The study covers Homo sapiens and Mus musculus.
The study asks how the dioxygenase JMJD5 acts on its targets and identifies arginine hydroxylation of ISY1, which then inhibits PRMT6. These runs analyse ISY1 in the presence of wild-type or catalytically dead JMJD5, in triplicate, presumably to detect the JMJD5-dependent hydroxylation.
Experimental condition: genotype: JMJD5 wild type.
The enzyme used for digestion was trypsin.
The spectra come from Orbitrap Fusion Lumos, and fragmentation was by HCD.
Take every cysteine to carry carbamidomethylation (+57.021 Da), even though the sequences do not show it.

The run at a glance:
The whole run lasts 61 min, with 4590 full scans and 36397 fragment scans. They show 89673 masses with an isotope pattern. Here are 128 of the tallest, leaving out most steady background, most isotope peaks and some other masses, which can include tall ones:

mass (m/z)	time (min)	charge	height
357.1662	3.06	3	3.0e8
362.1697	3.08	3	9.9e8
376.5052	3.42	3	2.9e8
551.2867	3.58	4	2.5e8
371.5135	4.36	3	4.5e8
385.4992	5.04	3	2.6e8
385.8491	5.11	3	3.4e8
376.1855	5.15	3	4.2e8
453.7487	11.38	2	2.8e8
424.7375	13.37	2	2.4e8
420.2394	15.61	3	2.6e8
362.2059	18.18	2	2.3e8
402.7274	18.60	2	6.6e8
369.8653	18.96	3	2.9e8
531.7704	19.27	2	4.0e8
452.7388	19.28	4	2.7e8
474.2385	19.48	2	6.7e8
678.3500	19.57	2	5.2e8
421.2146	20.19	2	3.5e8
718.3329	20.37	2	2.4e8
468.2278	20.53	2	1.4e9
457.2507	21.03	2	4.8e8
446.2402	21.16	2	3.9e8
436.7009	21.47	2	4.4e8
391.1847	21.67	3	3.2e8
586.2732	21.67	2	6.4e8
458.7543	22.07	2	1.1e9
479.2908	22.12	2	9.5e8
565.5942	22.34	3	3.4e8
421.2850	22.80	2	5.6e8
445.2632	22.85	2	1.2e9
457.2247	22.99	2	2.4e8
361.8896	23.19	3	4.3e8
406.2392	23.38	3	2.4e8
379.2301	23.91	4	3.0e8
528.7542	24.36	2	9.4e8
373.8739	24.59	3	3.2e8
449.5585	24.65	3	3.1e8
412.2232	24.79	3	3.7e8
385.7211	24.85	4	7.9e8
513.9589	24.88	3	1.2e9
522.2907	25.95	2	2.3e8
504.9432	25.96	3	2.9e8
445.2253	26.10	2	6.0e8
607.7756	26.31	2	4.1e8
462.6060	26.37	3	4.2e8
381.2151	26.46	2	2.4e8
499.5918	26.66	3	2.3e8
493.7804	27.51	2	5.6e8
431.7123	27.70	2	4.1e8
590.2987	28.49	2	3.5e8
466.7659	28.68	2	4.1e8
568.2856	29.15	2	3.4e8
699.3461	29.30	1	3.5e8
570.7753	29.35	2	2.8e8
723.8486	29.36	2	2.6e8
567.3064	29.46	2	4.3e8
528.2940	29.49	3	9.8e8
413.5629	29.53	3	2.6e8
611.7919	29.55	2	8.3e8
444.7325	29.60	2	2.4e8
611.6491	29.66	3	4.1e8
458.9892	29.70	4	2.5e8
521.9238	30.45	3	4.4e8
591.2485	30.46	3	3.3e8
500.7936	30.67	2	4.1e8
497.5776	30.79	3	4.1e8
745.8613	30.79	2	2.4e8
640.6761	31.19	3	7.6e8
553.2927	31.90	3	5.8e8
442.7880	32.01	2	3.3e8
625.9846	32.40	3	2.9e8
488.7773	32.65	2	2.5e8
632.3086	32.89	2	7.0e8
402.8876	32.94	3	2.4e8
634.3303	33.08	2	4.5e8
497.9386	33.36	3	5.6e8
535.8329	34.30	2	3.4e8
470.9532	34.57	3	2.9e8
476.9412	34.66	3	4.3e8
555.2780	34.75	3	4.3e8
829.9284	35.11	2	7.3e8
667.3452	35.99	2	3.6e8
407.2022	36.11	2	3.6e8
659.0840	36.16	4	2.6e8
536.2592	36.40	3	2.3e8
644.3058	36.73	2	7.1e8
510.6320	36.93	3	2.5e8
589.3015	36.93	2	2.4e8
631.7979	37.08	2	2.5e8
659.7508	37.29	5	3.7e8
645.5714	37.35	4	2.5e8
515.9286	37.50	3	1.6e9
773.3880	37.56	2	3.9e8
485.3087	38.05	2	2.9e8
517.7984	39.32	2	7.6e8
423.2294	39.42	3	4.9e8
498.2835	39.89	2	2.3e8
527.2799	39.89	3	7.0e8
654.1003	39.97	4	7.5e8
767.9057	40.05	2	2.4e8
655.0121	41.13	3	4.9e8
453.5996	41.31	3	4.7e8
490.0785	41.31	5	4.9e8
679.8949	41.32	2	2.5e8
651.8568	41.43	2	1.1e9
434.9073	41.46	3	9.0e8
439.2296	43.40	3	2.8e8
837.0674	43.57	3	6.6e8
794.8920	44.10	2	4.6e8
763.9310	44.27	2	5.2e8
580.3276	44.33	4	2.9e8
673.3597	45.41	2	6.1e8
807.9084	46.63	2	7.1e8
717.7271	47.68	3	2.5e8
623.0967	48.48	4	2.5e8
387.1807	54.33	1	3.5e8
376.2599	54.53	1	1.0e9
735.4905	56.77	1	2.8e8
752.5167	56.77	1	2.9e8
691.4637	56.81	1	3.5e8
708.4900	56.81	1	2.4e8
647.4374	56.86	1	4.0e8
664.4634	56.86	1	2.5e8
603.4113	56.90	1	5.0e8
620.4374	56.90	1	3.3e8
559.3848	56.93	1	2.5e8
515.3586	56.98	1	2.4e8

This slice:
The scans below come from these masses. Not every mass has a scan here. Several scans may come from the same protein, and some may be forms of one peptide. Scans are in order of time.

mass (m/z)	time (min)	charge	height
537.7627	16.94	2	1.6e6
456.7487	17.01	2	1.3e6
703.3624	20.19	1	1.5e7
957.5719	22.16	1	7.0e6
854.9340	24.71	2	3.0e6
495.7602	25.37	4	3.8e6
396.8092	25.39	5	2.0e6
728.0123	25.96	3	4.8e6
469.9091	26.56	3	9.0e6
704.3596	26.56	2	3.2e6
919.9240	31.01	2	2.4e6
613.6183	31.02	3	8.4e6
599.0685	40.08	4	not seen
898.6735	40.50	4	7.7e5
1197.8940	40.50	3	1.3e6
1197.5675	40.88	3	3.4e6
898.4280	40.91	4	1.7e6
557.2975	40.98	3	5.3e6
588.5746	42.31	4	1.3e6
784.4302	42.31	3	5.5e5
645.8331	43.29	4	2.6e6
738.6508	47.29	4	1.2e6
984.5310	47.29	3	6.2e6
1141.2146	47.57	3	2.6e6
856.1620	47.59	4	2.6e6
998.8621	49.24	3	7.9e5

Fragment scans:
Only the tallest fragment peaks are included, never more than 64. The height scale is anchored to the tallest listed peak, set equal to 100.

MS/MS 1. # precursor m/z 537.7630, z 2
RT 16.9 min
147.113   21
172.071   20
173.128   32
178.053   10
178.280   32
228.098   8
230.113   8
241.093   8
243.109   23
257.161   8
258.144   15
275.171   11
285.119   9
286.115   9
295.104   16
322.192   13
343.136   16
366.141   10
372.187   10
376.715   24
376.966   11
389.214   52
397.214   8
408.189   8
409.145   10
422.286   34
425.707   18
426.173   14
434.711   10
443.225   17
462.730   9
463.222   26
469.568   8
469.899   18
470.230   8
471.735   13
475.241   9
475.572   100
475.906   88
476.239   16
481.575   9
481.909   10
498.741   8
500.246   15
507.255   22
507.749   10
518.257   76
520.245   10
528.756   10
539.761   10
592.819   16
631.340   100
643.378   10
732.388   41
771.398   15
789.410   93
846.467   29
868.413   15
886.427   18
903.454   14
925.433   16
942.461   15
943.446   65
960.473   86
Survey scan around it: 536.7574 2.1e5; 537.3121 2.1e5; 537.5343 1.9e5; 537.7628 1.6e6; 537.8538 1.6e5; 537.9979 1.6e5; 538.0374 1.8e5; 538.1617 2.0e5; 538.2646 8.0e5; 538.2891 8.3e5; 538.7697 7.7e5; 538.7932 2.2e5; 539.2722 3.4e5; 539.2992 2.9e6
Marked peaks:
- 147.113: y1
- 275.171: y2
- 389.214: y3
- 518.257: y4
- 631.340: y5
- 732.388: y6
- 789.410: y7
- 903.454: y8
- 960.473: y9
- 172.071: b2
- 286.115: b3
- 343.136: b4
- 257.161: y2-H2O
- 258.144: y2-NH3
- 372.187: y3-NH3
- 500.246: y4-H2O
- 771.398: y7-H2O
- 886.427: y8-NH3
- 443.225: y8-H2O(2+)
- 942.461: y9-H2O
- 943.446: y9-NH3
- 471.735: y9-H2O(2+)
- 426.173: b5-H2O
- 528.756: prec-H2O(2+)
- 243.109: internal-NQ
Peptide matches:
- [+43.0058]-AGNGTLENQK - 0.90
Protein: Nuclear factor of activated T-cells 5 (NFAT5, O94916)

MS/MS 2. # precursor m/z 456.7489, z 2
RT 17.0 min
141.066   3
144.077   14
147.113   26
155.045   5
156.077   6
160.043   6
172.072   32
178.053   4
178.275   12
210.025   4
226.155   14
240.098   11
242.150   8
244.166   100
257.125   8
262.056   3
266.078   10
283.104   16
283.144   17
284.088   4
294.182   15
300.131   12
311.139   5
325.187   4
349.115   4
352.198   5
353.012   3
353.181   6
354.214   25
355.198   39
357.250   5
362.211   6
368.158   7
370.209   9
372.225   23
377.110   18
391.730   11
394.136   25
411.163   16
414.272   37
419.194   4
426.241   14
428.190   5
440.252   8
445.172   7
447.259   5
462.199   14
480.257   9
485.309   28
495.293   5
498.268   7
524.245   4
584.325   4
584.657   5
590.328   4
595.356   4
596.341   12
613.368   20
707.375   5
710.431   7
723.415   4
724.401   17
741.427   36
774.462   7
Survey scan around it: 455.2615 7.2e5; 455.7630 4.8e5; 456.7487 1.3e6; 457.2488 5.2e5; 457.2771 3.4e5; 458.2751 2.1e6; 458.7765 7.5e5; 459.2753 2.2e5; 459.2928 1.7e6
Marked peaks:
- 147.113: y1
- 244.166: y2
- 372.225: y3
- 485.309: y4
- 613.368: y5
- 741.427: y6
- 172.072: b1
- 300.131: b2
- 428.190: b3
- 226.155: y2-H2O
- 354.214: y3-H2O
- 355.198: y3-NH3
- 596.341: y5-NH3
- 724.401: y6-NH3
- 283.104: b2-NH3
- 411.163: b3-NH3
- 524.245: b4-NH3
- 144.077: a1
- 242.150: internal-QI
- 257.125: internal-QQ
- 370.209: internal-QQI
- 498.268: internal-QQIQ
Peptide matches:
- [+43.0058]-QQQIQPK - 0.65
- [+43.0058]-QQQLQPK - 0.20
Protein: Nuclear factor of activated T-cells 5 (NFAT5, O94916)

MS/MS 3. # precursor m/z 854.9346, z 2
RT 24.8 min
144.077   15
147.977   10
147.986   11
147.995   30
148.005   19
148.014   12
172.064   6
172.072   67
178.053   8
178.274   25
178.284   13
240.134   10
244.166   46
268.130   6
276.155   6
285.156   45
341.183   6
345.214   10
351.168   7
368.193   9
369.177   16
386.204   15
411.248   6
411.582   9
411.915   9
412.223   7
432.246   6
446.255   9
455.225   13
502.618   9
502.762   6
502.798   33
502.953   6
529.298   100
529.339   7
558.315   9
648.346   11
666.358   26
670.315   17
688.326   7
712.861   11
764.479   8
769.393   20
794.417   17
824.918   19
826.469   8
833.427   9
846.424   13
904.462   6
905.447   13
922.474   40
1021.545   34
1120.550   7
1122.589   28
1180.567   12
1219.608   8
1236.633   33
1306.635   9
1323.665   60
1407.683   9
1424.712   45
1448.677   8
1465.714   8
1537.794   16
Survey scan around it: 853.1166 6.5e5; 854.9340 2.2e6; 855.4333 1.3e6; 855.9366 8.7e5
Marked peaks:
- 244.166: y2
- 345.214: y3
- 432.246: y4
- 529.298: y5
- 666.358: y6
- 794.417: y7
- 922.474: y8
- 1021.545: y9
- 1122.589: y10
- 1236.633: y11
- 1323.665: y12
- 1424.712: y13
- 712.861: y13(2+)
- 1537.794: y14
- 172.072: b1
- 285.156: b2
- 386.204: b3
- 688.326: b6
- 1180.567: b10
- 1465.714: b13
- 648.346: y6-H2O
- 904.462: y8-H2O
- 905.447: y8-NH3
- 502.762: y9-NH3(2+)
- 1219.608: y11-NH3
- 1306.635: y12-NH3
- 1407.683: y13-NH3
- 268.130: b2-NH3
- 368.193: b3-H2O
- 369.177: b3-NH3
- 455.225: b4-H2O
- 670.315: b6-H2O
- 1448.677: b13-NH3
- 144.077: a1
- 846.424: prec-NH3(2+)
Peptide matches:
- [+43.0058]-QLTSNTVQQHPSTPK - 0.90
Protein: Nuclear factor of activated T-cells 5 (NFAT5, O94916)

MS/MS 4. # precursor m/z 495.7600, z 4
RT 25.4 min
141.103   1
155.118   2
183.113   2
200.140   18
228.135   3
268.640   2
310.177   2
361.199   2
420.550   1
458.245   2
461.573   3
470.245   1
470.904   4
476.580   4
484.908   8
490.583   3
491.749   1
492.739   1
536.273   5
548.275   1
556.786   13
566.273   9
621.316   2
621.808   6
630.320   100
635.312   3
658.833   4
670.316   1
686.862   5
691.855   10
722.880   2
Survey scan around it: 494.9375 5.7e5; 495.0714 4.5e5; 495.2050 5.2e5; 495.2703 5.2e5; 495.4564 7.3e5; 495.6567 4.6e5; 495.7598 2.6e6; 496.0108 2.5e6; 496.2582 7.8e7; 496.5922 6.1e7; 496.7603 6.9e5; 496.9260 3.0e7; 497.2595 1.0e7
Marked peaks:
- 310.177: y2
- 536.273: y4
- 268.640: y4(2+)
- 361.199: y6(2+)
- 630.320: b10(2+)
- 420.550: b10(3+)
- 658.833: b11(2+)
- 722.880: b12(2+)
- 621.316: b10-H2O(2+)
- 621.808: b10-NH3(2+)
Peptide matches:
- TRIQNMRMIDGKPEYK - 0.90
Protein: Mitochondrial 2-oxoglutarate/malate carrier protein (SLC25A11, Q02978)

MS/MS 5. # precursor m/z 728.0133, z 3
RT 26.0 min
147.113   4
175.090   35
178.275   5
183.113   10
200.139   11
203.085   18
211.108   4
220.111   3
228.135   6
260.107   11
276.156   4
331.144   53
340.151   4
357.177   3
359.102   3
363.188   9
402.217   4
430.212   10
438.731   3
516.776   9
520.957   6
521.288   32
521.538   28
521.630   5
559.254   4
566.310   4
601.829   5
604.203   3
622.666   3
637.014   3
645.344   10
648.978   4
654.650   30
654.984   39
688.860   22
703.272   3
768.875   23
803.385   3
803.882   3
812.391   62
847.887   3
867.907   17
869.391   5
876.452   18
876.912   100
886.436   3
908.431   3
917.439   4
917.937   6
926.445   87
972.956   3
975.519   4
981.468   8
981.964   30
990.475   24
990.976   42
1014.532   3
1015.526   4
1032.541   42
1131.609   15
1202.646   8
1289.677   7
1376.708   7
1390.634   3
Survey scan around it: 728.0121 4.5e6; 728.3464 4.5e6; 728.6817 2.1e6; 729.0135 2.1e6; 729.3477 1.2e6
Marked peaks:
- 147.113: y1
- 276.156: y2
- 363.188: y3
- 876.452: y8
- 438.731: y8(2+)
- 975.519: y9
- 1032.541: y10
- 516.776: y10(2+)
- 1131.609: y11
- 566.310: y11(2+)
- 1202.646: y12
- 601.829: y12(2+)
- 1289.677: y13
- 645.344: y13(2+)
- 1376.708: y14
- 688.860: y14(2+)
- 768.875: y15(2+)
- 812.391: y16(2+)
- 876.912: y17(2+)
- 926.445: y18(2+)
- 990.475: y19(2+)
- 203.085: b2
- 331.144: b3
- 430.212: b4
- 559.254: b5
- 1014.532: y10-H2O
- 1015.526: y10-NH3
- 803.385: y16-H2O(2+)
- 803.882: y16-NH3(2+)
- 867.907: y17-H2O(2+)
- 917.439: y18-H2O(2+)
- 917.937: y18-NH3(2+)
- 981.468: y19-H2O(2+)
- 981.964: y19-NH3(2+)
- 175.090: a2
- 402.217: a4
- 200.139: internal-QV-CO
- 228.135: internal-QV
- 260.107: internal-MQ
- 357.177: internal-QVE
- 990.976: y19(2+) M+1
Peptide matches:
- AMQVESCSSAVGVSNRGVSEK - 0.99
Protein: Nuclear factor of activated T-cells 5 (NFAT5, O94916)

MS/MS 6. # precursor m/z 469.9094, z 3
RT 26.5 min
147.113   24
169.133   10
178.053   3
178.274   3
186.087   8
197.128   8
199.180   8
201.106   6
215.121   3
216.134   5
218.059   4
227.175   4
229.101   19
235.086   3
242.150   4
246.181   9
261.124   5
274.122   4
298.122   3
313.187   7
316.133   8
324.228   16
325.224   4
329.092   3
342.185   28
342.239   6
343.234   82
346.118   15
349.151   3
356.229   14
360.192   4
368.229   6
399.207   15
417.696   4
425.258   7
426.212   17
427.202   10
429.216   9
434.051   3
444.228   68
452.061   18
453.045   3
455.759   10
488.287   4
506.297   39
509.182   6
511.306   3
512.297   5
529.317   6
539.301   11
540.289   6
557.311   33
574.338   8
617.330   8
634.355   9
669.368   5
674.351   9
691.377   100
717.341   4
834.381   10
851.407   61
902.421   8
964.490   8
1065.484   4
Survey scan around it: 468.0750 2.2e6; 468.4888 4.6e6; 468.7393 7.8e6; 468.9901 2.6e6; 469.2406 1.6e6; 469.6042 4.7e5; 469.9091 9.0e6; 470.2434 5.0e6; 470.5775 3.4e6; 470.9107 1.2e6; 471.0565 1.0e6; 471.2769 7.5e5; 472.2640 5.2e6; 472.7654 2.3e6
Marked peaks:
- 147.113: y1
- 246.181: y2
- 343.234: y3
- 506.297: y4
- 634.355: y5
- 691.377: y6
- 851.407: y7
- 964.490: y8
- 216.134: b2
- 313.187: b3
- 444.228: b4
- 557.311: b5
- 717.341: b6
- 902.421: b8
- 1065.484: b9
- 325.224: y3-H2O
- 488.287: y4-H2O
- 617.330: y5-NH3
- 674.351: y6-NH3
- 834.381: y7-NH3
- 417.696: y7-NH3(2+)
- 427.202: b4-NH3
- 539.301: b5-H2O
- 540.289: b5-NH3
- 529.317: a5
- 169.133: internal-PV-CO
- 186.087: internal-GQ
- 197.128: internal-PV
- 201.106: internal-PM-CO
- 218.059: internal-CG
- 229.101: internal-PM
- 261.124: internal-YP
- 274.122: internal-LC
- 298.122: internal-SPM-H2O
- 316.133: internal-SPM
- 342.185: internal-PML
- 346.118: internal-CGQ
- 349.151: internal-GQY
- 360.192: internal-YPV
- 429.216: internal-SPML
- 509.182: internal-CGQY
Peptide matches:
- KSPMLCGQYPVK - 0.99
Protein: Nuclear factor of activated T-cells 5 (NFAT5, O94916)

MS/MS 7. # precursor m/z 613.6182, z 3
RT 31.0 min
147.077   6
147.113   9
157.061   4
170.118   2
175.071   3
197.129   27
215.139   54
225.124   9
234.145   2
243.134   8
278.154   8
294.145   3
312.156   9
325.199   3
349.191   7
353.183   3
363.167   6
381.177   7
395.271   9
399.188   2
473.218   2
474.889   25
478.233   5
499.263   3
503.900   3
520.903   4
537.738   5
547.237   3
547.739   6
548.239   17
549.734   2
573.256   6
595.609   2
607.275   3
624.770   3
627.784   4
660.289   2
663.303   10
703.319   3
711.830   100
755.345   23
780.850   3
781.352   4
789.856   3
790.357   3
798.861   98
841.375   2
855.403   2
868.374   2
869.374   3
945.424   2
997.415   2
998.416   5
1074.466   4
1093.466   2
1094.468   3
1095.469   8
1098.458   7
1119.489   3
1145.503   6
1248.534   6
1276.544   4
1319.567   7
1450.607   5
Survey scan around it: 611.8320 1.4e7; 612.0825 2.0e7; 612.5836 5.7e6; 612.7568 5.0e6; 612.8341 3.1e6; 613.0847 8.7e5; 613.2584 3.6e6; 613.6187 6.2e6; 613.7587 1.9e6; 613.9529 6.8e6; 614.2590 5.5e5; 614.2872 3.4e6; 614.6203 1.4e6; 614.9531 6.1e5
Marked peaks:
- 147.113: y1
- 278.154: y2
- 349.191: y3
- 478.233: y4
- 607.275: y5
- 841.375: y7
- 1098.458: y9
- 549.734: y9(2+)
- 627.784: y10(2+)
- 663.303: y11(2+)
- 711.830: y12(2+)
- 755.345: y13(2+)
- 503.900: y13(3+)
- 798.861: y14(2+)
- 855.403: y15(2+)
- 243.134: b2
- 781.352: b14(2+)
- 703.319: y12-NH3(2+)
- 789.856: y14-H2O(2+)
- 225.124: b2-H2O
- 312.156: b3-H2O
- 399.188: b4-H2O
- 215.139: a2
- 147.077: internal-SS-CO
- 157.061: internal-SS-H2O
- 175.071: internal-SS
- 325.199: internal-PAR
- 790.357: y14-H2O(2+) M+1
Peptide matches:
- EISSPARPCSFEEAMK - 0.99
Protein: Nuclear factor of activated T-cells 5 (NFAT5, O94916)

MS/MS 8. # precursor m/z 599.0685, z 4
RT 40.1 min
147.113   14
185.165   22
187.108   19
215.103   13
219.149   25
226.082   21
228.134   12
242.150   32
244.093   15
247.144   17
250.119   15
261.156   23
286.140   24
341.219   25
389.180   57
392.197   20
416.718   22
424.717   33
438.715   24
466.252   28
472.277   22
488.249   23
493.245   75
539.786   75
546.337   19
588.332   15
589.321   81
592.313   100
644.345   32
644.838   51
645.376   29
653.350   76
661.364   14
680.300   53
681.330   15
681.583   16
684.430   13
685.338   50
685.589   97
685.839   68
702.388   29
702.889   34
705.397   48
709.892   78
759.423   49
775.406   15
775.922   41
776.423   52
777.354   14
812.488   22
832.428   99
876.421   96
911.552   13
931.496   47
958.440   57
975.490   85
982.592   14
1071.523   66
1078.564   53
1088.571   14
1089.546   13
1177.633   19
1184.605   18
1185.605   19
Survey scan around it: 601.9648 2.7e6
Marked peaks:
- 147.113: y1
- 546.337: y5
- 661.364: y6
- 775.406: y7
- 832.428: y8
- 416.718: y8(2+)
- 931.496: y9
- 466.252: y9(2+)
- 1078.564: y10
- 539.786: y10(2+)
- 1177.633: y11
- 589.321: y11(2+)
- 653.350: y12(2+)
- 709.892: y13(2+)
- 759.423: y14(2+)
- 680.300: b6
- 777.354: b7
- 389.180: b7(2+)
- 876.421: b8
- 438.715: b8(2+)
- 975.490: b9
- 488.249: b9(2+)
- 1088.571: b10
- 644.838: y12-NH3(2+)
- 219.149: internal-VF-CO
- 226.082: internal-NE-H2O
- 228.134: internal-QV
- 242.150: internal-LQ
- 244.093: internal-NE
- 247.144: internal-VF
- 341.219: internal-VLQ
Peptide matches:
- LEGHNEPVVLQVFVGNDSGRVK - 0.99
Protein: Nuclear factor of activated T-cells 5 (NFAT5, O94916)

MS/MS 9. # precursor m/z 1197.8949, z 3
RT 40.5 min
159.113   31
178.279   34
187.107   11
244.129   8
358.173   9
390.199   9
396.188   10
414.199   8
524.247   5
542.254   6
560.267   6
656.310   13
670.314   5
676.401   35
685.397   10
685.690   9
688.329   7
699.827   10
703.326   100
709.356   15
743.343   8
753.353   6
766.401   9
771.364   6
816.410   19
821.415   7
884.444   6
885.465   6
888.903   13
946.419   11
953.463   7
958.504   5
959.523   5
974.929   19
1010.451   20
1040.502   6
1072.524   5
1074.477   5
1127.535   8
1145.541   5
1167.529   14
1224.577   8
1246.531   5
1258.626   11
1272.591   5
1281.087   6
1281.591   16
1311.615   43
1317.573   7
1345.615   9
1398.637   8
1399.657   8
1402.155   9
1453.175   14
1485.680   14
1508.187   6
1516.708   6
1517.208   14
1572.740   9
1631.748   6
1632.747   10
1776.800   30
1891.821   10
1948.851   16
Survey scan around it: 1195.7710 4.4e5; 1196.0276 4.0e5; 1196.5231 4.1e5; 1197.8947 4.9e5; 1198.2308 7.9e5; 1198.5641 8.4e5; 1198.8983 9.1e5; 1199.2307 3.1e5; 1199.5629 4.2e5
Marked peaks:
- 390.199: y3
- 703.326: y6
- 816.410: y7
- 953.463: y8
- 1040.502: y9
- 1127.535: y10
- 1311.615: y12
- 656.310: y12(2+)
- 1398.637: y13
- 699.827: y13(2+)
- 1485.680: y14
- 743.343: y14(2+)
- 1632.747: y15
- 1776.800: y17
- 888.903: y17(2+)
- 1891.821: y18
- 946.419: y18(2+)
- 1948.851: y19
- 974.929: y19(2+)
- 1010.451: y20(2+)
- 1167.529: y23(2+)
- 1281.087: y25(2+)
- 1345.615: y26(2+)
- 1402.155: y27(2+)
- 1516.708: y29(2+)
- 187.107: b2
- 244.129: b3
- 560.267: b6
- 688.329: b7
- 1145.541: b11
- 1258.626: b12
- 1508.187: y29-NH3(2+)
- 414.199: b5-H2O
- 542.254: b6-H2O
- 670.314: b7-H2O
- 771.364: b8-H2O
- 884.444: b9-H2O
- 159.113: a2
- 358.173: internal-TQQ
- 1281.591: y25(2+) M+1
- 1517.208: y29(2+) M+1
Peptide matches:
- SVGSTQQTLENISNIAGN[+0.9840]GSFSSPSSSHLPSENEK - 0.99
Protein: Nuclear factor of activated T-cells 5 (NFAT5, O94916)

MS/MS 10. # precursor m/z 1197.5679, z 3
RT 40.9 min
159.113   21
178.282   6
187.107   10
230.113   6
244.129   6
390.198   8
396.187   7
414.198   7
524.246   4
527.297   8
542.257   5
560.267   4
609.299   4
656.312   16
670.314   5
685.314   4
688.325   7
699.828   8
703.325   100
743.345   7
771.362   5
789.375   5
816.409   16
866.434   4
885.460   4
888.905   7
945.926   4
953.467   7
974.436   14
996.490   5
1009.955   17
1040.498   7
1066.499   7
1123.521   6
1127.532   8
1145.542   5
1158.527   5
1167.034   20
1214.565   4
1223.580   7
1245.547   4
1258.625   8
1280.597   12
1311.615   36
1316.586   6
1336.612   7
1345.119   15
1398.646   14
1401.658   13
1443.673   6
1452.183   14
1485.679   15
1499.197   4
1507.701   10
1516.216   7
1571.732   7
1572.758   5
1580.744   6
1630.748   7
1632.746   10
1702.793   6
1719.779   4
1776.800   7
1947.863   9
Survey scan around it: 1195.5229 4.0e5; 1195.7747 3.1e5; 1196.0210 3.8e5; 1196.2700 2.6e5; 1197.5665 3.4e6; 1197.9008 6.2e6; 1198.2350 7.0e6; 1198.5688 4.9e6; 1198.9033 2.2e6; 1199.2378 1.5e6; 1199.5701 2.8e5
Relative to scan 9, this peptide measures about 0.98 Da lighter. Recurring here: scan 9's y12(2+), y13, y13(2+), y14, y14(2+), y15, y17 and y17(2+). Moved by the same mass, divided by the ion's charge: scan 9's y18(2+) to 945.926, y19 to 1947.863, y19(2+) to 974.436, y20(2+) to 1009.955, y23(2+) to 1167.034.
Marked peaks:
- 390.198: y3
- 703.325: y6
- 816.409: y7
- 953.467: y8
- 1040.498: y9
- 1127.532: y10
- 1214.565: y11
- 1311.615: y12
- 656.312: y12(2+)
- 1398.646: y13
- 699.828: y13(2+)
- 1485.679: y14
- 743.345: y14(2+)
- 1632.746: y15
- 1719.779: y16
- 1776.800: y17
- 888.905: y17(2+)
- 945.926: y18(2+)
- 1947.863: y19
- 974.436: y19(2+)
- 1009.955: y20(2+)
- 1066.499: y21(2+)
- 1123.521: y22(2+)
- 1167.034: y23(2+)
- 1223.580: y24(2+)
- 1280.597: y25(2+)
- 1345.119: y26(2+)
- 1401.658: y27(2+)
- 1452.183: y28(2+)
- 1516.216: y29(2+)
- 1702.793: y33(2+)
- 187.107: b2
- 244.129: b3
- 560.267: b6
- 688.325: b7
- 789.375: b8
- 1145.542: b11
- 1258.625: b12
- 685.314: y6-H2O
- 1158.527: y23-NH3(2+)
- 1336.612: y26-NH3(2+)
- 1443.673: y28-NH3(2+)
- 1507.701: y29-NH3(2+)
- 1571.732: y30-NH3(2+)
- 414.198: b5-H2O
- 542.257: b6-H2O
- 670.314: b7-H2O
- 771.362: b8-H2O
- 159.113: a2
- 230.113: internal-TQ
- 609.299: internal-PSSSHL
Peptide matches:
- SVGSTQQTLENISNIAGNGSFSSPSSSHLPSENEK - 0.99
Protein: Nuclear factor of activated T-cells 5 (NFAT5, O94916)

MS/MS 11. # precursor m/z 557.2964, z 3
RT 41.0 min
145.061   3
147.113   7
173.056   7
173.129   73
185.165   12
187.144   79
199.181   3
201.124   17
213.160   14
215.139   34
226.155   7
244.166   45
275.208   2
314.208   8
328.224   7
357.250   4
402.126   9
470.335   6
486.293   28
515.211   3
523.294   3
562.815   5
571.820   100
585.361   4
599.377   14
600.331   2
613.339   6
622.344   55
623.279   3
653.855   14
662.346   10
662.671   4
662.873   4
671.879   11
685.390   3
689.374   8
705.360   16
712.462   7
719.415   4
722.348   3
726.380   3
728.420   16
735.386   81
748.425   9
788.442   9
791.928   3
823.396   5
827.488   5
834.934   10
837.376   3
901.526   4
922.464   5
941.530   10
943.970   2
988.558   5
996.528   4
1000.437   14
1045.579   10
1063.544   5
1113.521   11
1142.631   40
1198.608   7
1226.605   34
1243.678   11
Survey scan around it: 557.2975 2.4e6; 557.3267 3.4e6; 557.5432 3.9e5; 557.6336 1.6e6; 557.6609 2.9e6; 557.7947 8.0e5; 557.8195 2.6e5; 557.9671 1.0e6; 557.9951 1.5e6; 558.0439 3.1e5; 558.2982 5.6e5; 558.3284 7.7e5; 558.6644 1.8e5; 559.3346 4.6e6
Marked peaks:
- 147.113: y1
- 244.166: y2
- 357.250: y3
- 470.335: y4
- 585.361: y5
- 748.425: y6
- 653.855: y11(2+)
- 735.386: y12(2+)
- 791.928: y13(2+)
- 201.124: b2
- 823.396: b7
- 922.464: b8
- 226.155: y2-H2O
- 726.380: y12-H2O(2+)
- 173.129: a2
Peptide matches:
- SLYSRESVYDLLPK - 0.99
Protein: Nuclear factor of activated T-cells 5 (NFAT5, O94916)
Probable second peptide in the scan: TLIVTPGSLVNNWKK (3+, m/z 557.33): b2 215.139, y2 275.208, b3 328.224, y5 689.374, y6 788.442, y7 901.526, y8 988.558, y9 1045.579, y10 1142.631, y11 1243.678

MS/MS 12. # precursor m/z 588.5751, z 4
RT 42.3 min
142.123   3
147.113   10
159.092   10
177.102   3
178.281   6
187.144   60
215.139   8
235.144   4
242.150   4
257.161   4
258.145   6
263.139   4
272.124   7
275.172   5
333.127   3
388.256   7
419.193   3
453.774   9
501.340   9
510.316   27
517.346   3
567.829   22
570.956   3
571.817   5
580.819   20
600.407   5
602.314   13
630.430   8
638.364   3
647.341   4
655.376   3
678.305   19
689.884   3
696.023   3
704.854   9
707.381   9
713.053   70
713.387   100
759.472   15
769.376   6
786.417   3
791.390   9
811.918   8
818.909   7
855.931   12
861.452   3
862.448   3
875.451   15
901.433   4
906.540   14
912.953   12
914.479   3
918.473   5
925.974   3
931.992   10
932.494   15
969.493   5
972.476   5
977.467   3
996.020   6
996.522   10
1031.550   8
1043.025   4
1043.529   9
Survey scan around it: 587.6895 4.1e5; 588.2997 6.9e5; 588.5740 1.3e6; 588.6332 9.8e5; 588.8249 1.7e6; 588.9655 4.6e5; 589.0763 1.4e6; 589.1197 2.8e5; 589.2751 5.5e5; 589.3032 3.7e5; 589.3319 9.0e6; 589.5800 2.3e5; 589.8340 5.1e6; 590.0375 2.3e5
Marked peaks:
- 147.113: y1
- 275.172: y2
- 388.256: y3
- 501.340: y4
- 600.407: y5
- 713.053: y17(3+)
- 215.139: b2
- 689.884: b11(2+)
- 811.918: b13(2+)
- 925.974: b15(2+)
- 257.161: y2-H2O
- 258.145: y2-NH3
- 187.144: a2
- 713.387: y17(3+) M+1
Peptide matches:
- TIPRFYYRLPAEDEVLLQK - 0.90
Protein: Serine/threonine-protein phosphatase 2A regulatory subunit B'' subunit gamma (PPP2R3C, Q969Q6)

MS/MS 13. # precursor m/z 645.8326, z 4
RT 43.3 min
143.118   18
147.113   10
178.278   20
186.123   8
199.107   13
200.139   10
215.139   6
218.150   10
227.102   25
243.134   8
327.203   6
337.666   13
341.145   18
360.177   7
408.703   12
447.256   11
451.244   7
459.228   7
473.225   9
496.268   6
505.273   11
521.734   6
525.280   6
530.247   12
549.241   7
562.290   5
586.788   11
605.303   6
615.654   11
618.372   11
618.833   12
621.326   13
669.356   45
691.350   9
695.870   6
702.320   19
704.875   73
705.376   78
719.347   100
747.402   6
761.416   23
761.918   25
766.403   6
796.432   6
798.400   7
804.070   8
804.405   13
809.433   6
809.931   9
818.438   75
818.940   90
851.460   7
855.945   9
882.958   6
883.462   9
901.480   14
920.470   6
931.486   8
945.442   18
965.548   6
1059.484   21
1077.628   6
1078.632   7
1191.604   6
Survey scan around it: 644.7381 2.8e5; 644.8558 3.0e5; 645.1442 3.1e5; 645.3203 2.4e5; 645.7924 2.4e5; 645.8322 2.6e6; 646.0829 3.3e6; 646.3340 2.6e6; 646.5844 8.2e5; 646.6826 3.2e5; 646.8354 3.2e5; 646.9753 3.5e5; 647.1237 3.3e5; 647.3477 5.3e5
Marked peaks:
- 147.113: y1
- 218.150: y2
- 447.256: y4
- 562.290: y9(2+)
- 618.833: y10(2+)
- 669.356: y11(2+)
- 704.875: y12(2+)
- 761.416: y13(2+)
- 818.438: y14(2+)
- 882.958: y15(2+)
- 931.486: y16(2+)
- 621.326: y16(3+)
- 804.070: y20(3+)
- 605.303: b5
- 719.347: b6
- 360.177: b6(2+)
- 408.703: b7(2+)
- 945.442: b8
- 473.225: b8(2+)
- 1059.484: b9
- 530.247: b9(2+)
- 586.788: b10(2+)
- 200.139: y2-H2O
- 695.870: y12-H2O(2+)
- 809.433: y14-H2O(2+)
- 809.931: y14-NH3(2+)
- 702.320: b6-NH3
- 521.734: b9-NH3(2+)
- 143.118: a2
- 691.350: a6
- 199.107: internal-PE-CO
- 215.139: internal-TL
- 227.102: internal-PE
- 243.134: internal-LE
- 341.145: internal-NPE
- 549.241: internal-DRYN
- 705.376: y12(2+) M+1
- 761.918: y13(2+) M+1
- 804.405: y20(3+) M+1
- 818.940: y14(2+) M+1
- 883.462: y15(2+) M+1
Peptide matches:
- GIDRYNPENLATLERYVETQAK - 0.99
Protein: Eukaryotic translation initiation factor 3 subunit K (EIF3K, Q9UBQ5)

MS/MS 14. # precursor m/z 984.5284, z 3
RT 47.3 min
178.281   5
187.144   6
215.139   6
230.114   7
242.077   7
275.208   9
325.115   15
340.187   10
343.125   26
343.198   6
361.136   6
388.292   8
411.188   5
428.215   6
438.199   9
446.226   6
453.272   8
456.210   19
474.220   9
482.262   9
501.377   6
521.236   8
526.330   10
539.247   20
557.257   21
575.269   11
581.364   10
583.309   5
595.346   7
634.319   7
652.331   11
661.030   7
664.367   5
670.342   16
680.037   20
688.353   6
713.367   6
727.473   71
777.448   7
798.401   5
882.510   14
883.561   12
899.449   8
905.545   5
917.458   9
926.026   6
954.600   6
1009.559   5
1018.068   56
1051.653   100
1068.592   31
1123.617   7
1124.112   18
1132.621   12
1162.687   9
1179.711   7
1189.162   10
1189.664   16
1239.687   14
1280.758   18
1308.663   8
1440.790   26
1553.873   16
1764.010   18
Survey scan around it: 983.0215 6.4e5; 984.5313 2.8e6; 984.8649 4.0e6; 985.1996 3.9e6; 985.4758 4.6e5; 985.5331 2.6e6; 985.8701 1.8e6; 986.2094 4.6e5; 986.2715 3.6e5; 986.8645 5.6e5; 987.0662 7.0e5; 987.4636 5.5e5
Marked peaks:
- 275.208: y2
- 388.292: y3
- 501.377: y4
- 727.473: y6
- 883.561: y8
- 954.600: y9
- 1051.653: y10
- 526.330: y10(2+)
- 1179.711: y11
- 1280.758: y12
- 1440.790: y13
- 1553.873: y14
- 777.448: y14(2+)
- 1764.010: y16
- 882.510: y16(2+)
- 926.026: y17(2+)
- 1018.068: y19(2+)
- 1068.592: y20(2+)
- 1132.621: y21(2+)
- 1189.162: y22(2+)
- 1239.687: y23(2+)
- 361.136: b4
- 474.220: b5
- 575.269: b6
- 688.353: b7
- 917.458: b9
- 1162.687: y11-NH3
- 1009.559: y19-NH3(2+)
- 1123.617: y21-H2O(2+)
- 1124.112: y21-NH3(2+)
- 242.077: b3-H2O
- 343.125: b4-H2O
- 456.210: b5-H2O
- 557.257: b6-H2O
- 670.342: b7-H2O
- 798.401: b8-H2O
- 899.449: b9-H2O
- 446.226: a5
- 187.144: internal-TL-CO
- 215.139: internal-TL
- 230.114: internal-QT
- 340.187: internal-PEI
- 343.198: internal-TLQ
- 453.272: internal-PEIL
- 482.262: internal-PSSPI
- 581.364: internal-PEILK
- 595.346: internal-PSSPIL
- 713.367: internal-PILCTQ
- 1189.664: y22(2+) M+1
Peptide matches:
- DGSTLTLQTPSSPILCTQPAGVPEILKK - 0.99
Protein: Nuclear factor of activated T-cells 5 (NFAT5, O94916)

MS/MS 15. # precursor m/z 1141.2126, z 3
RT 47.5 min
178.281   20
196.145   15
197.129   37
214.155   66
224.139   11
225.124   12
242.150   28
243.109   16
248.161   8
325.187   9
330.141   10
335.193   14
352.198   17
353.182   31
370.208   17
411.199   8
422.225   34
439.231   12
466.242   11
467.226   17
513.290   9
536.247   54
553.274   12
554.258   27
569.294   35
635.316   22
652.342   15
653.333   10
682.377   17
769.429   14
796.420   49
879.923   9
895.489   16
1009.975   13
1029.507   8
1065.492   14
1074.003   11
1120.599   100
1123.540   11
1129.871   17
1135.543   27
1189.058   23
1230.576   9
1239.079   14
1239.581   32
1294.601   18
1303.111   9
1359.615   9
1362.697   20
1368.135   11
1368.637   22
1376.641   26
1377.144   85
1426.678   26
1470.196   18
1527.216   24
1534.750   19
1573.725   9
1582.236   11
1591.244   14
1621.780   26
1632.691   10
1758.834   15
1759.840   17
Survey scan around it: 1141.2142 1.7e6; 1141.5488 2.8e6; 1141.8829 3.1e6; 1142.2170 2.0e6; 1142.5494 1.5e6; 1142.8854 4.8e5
Marked peaks:
- 248.161: y2
- 335.193: y3
- 422.225: y4
- 569.294: y5
- 682.377: y6
- 796.420: y7
- 895.489: y8
- 1120.599: y10
- 1362.697: y12
- 1534.750: y14
- 1621.780: y15
- 1758.834: y16
- 879.923: y16(2+)
- 1239.079: y22(2+)
- 1303.111: y23(2+)
- 1376.641: y24(2+)
- 242.150: b2
- 370.208: b3
- 1230.576: y22-NH3(2+)
- 1294.601: y23-NH3(2+)
- 1368.135: y24-NH3(2+)
- 1582.236: y28-NH3(2+)
- 224.139: b2-H2O
- 225.124: b2-NH3
- 352.198: b3-H2O
- 353.182: b3-NH3
- 466.242: b4-H2O
- 467.226: b4-NH3
- 553.274: b5-H2O
- 554.258: b5-NH3
- 652.342: b6-H2O
- 1029.507: b9-NH3
- 214.155: a2
- 1135.543: prec-NH3(3+)
- 243.109: internal-QN
- 325.187: internal-PQV
- 330.141: internal-QNS
- 439.231: internal-PQVN
- 1239.581: y22(2+) M+1
- 1368.637: y24-NH3(2+) M+1
- 1759.840: y16 M+1
Peptide matches:
- QIQNSVFQTMVQMQHSGDNQPQVNLFSSTK - 0.99
Protein: Nuclear factor of activated T-cells 5 (NFAT5, O94916)

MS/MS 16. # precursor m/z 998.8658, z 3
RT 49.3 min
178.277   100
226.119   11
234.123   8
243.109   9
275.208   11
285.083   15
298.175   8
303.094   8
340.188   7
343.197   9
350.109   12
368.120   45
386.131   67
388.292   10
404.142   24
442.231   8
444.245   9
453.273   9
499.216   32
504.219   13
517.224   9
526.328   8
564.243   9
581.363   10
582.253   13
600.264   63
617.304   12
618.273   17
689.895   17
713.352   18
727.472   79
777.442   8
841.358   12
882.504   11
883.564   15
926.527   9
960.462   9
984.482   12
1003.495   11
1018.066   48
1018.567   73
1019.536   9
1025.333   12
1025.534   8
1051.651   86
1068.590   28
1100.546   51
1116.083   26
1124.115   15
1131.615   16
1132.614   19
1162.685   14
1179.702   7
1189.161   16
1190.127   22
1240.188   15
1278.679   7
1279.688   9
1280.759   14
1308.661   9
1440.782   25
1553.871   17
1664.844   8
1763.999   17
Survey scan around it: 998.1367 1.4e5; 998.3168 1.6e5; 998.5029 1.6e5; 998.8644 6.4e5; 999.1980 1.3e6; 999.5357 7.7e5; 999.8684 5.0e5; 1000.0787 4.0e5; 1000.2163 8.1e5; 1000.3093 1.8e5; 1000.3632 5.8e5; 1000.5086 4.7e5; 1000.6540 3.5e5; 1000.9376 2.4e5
Compared with scan 14, this peptide measures about 43.01 Da heavier. The peaks in common include that scan's y14, y14(2+), y16, y16(2+), y19(2+), y20(2+), y21(2+) and y22(2+). Shifted by that mass: that scan's b4 to 404.142, b5 to 517.224, b6 to 618.273, b9 to 960.462.
Marked peaks:
- 275.208: y2
- 388.292: y3
- 727.472: y6
- 883.564: y8
- 1051.651: y10
- 526.328: y10(2+)
- 1179.702: y11
- 1280.759: y12
- 1440.782: y13
- 1553.871: y14
- 777.442: y14(2+)
- 1763.999: y16
- 882.504: y16(2+)
- 1018.066: y19(2+)
- 1068.590: y20(2+)
- 1132.614: y21(2+)
- 1189.161: y22(2+)
- 303.094: b3
- 404.142: b4
- 517.224: b5
- 618.273: b6
- 960.462: b9
- 1162.685: y11-NH3
- 1124.115: y21-NH3(2+)
- 285.083: b3-H2O
- 386.131: b4-H2O
- 499.216: b5-H2O
- 600.264: b6-H2O
- 713.352: b7-H2O
- 226.119: internal-QP
- 298.175: internal-SPI
- 340.188: internal-PEI
- 343.197: internal-TLQ
- 444.245: internal-TLQT
- 453.273: internal-PEIL
- 581.363: internal-PEILK
- 1018.567: y19(2+) M+1
Peptide matches:
- [+43.0058]-DGSTLTLQTPSSPILCTQPAGVPEILKK - 0.85
Protein: Nuclear factor of activated T-cells 5 (NFAT5, O94916)

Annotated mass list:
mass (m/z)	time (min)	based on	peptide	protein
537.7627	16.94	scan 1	[+43.0058]-AGNGTLENQK	NFAT5
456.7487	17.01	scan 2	[+43.0058]-QQQIQPK (I or L uncertain)	NFAT5
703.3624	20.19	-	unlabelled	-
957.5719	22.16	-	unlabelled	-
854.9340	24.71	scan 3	[+43.0058]-QLTSNTVQQHPSTPK	NFAT5
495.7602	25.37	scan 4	TRIQNMRMIDGKPEYK	SLC25A11
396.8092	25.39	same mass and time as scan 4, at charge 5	TRIQNMRMIDGKPEYK	SLC25A11
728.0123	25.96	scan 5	AMQVESCSSAVGVSNRGVSEK	NFAT5
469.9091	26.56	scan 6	KSPMLCGQYPVK	NFAT5
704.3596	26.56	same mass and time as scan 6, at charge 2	KSPMLCGQYPVK	NFAT5
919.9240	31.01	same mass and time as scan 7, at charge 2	EISSPARPCSFEEAMK	NFAT5
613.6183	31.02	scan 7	EISSPARPCSFEEAMK	NFAT5
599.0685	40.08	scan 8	LEGHNEPVVLQVFVGNDSGRVK	NFAT5
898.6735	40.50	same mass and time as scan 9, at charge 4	SVGSTQQTLENISNIAGN[+0.9840]GSFSSPSSSHLPSENEK	NFAT5
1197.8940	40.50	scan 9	SVGSTQQTLENISNIAGN[+0.9840]GSFSSPSSSHLPSENEK	NFAT5
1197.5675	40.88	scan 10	SVGSTQQTLENISNIAGNGSFSSPSSSHLPSENEK	NFAT5
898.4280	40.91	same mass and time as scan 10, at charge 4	SVGSTQQTLENISNIAGNGSFSSPSSSHLPSENEK	NFAT5
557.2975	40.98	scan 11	SLYSRESVYDLLPK	NFAT5
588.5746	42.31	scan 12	TIPRFYYRLPAEDEVLLQK	PPP2R3C
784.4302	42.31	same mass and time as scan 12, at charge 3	TIPRFYYRLPAEDEVLLQK	PPP2R3C
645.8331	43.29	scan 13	GIDRYNPENLATLERYVETQAK	EIF3K
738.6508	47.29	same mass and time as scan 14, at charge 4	DGSTLTLQTPSSPILCTQPAGVPEILKK	NFAT5
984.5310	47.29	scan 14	DGSTLTLQTPSSPILCTQPAGVPEILKK	NFAT5
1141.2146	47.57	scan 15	QIQNSVFQTMVQMQHSGDNQPQVNLFSSTK	NFAT5
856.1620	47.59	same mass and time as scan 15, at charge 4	QIQNSVFQTMVQMQHSGDNQPQVNLFSSTK	NFAT5
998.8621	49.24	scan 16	[+43.0058]-DGSTLTLQTPSSPILCTQPAGVPEILKK	NFAT5

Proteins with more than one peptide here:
- Scans 1, 2, 3, 5, 6, 7, 8, 9, 10, 11, 14, 15 and 16: 11 peptides of Nuclear factor of activated T-cells 5 (NFAT5, O94916). These scans cover residues 20-33, 102-137, 250-259, 265-276, 318-339, 423-450, 558-573, 627-668 and 999-1028 of its 1531 residues.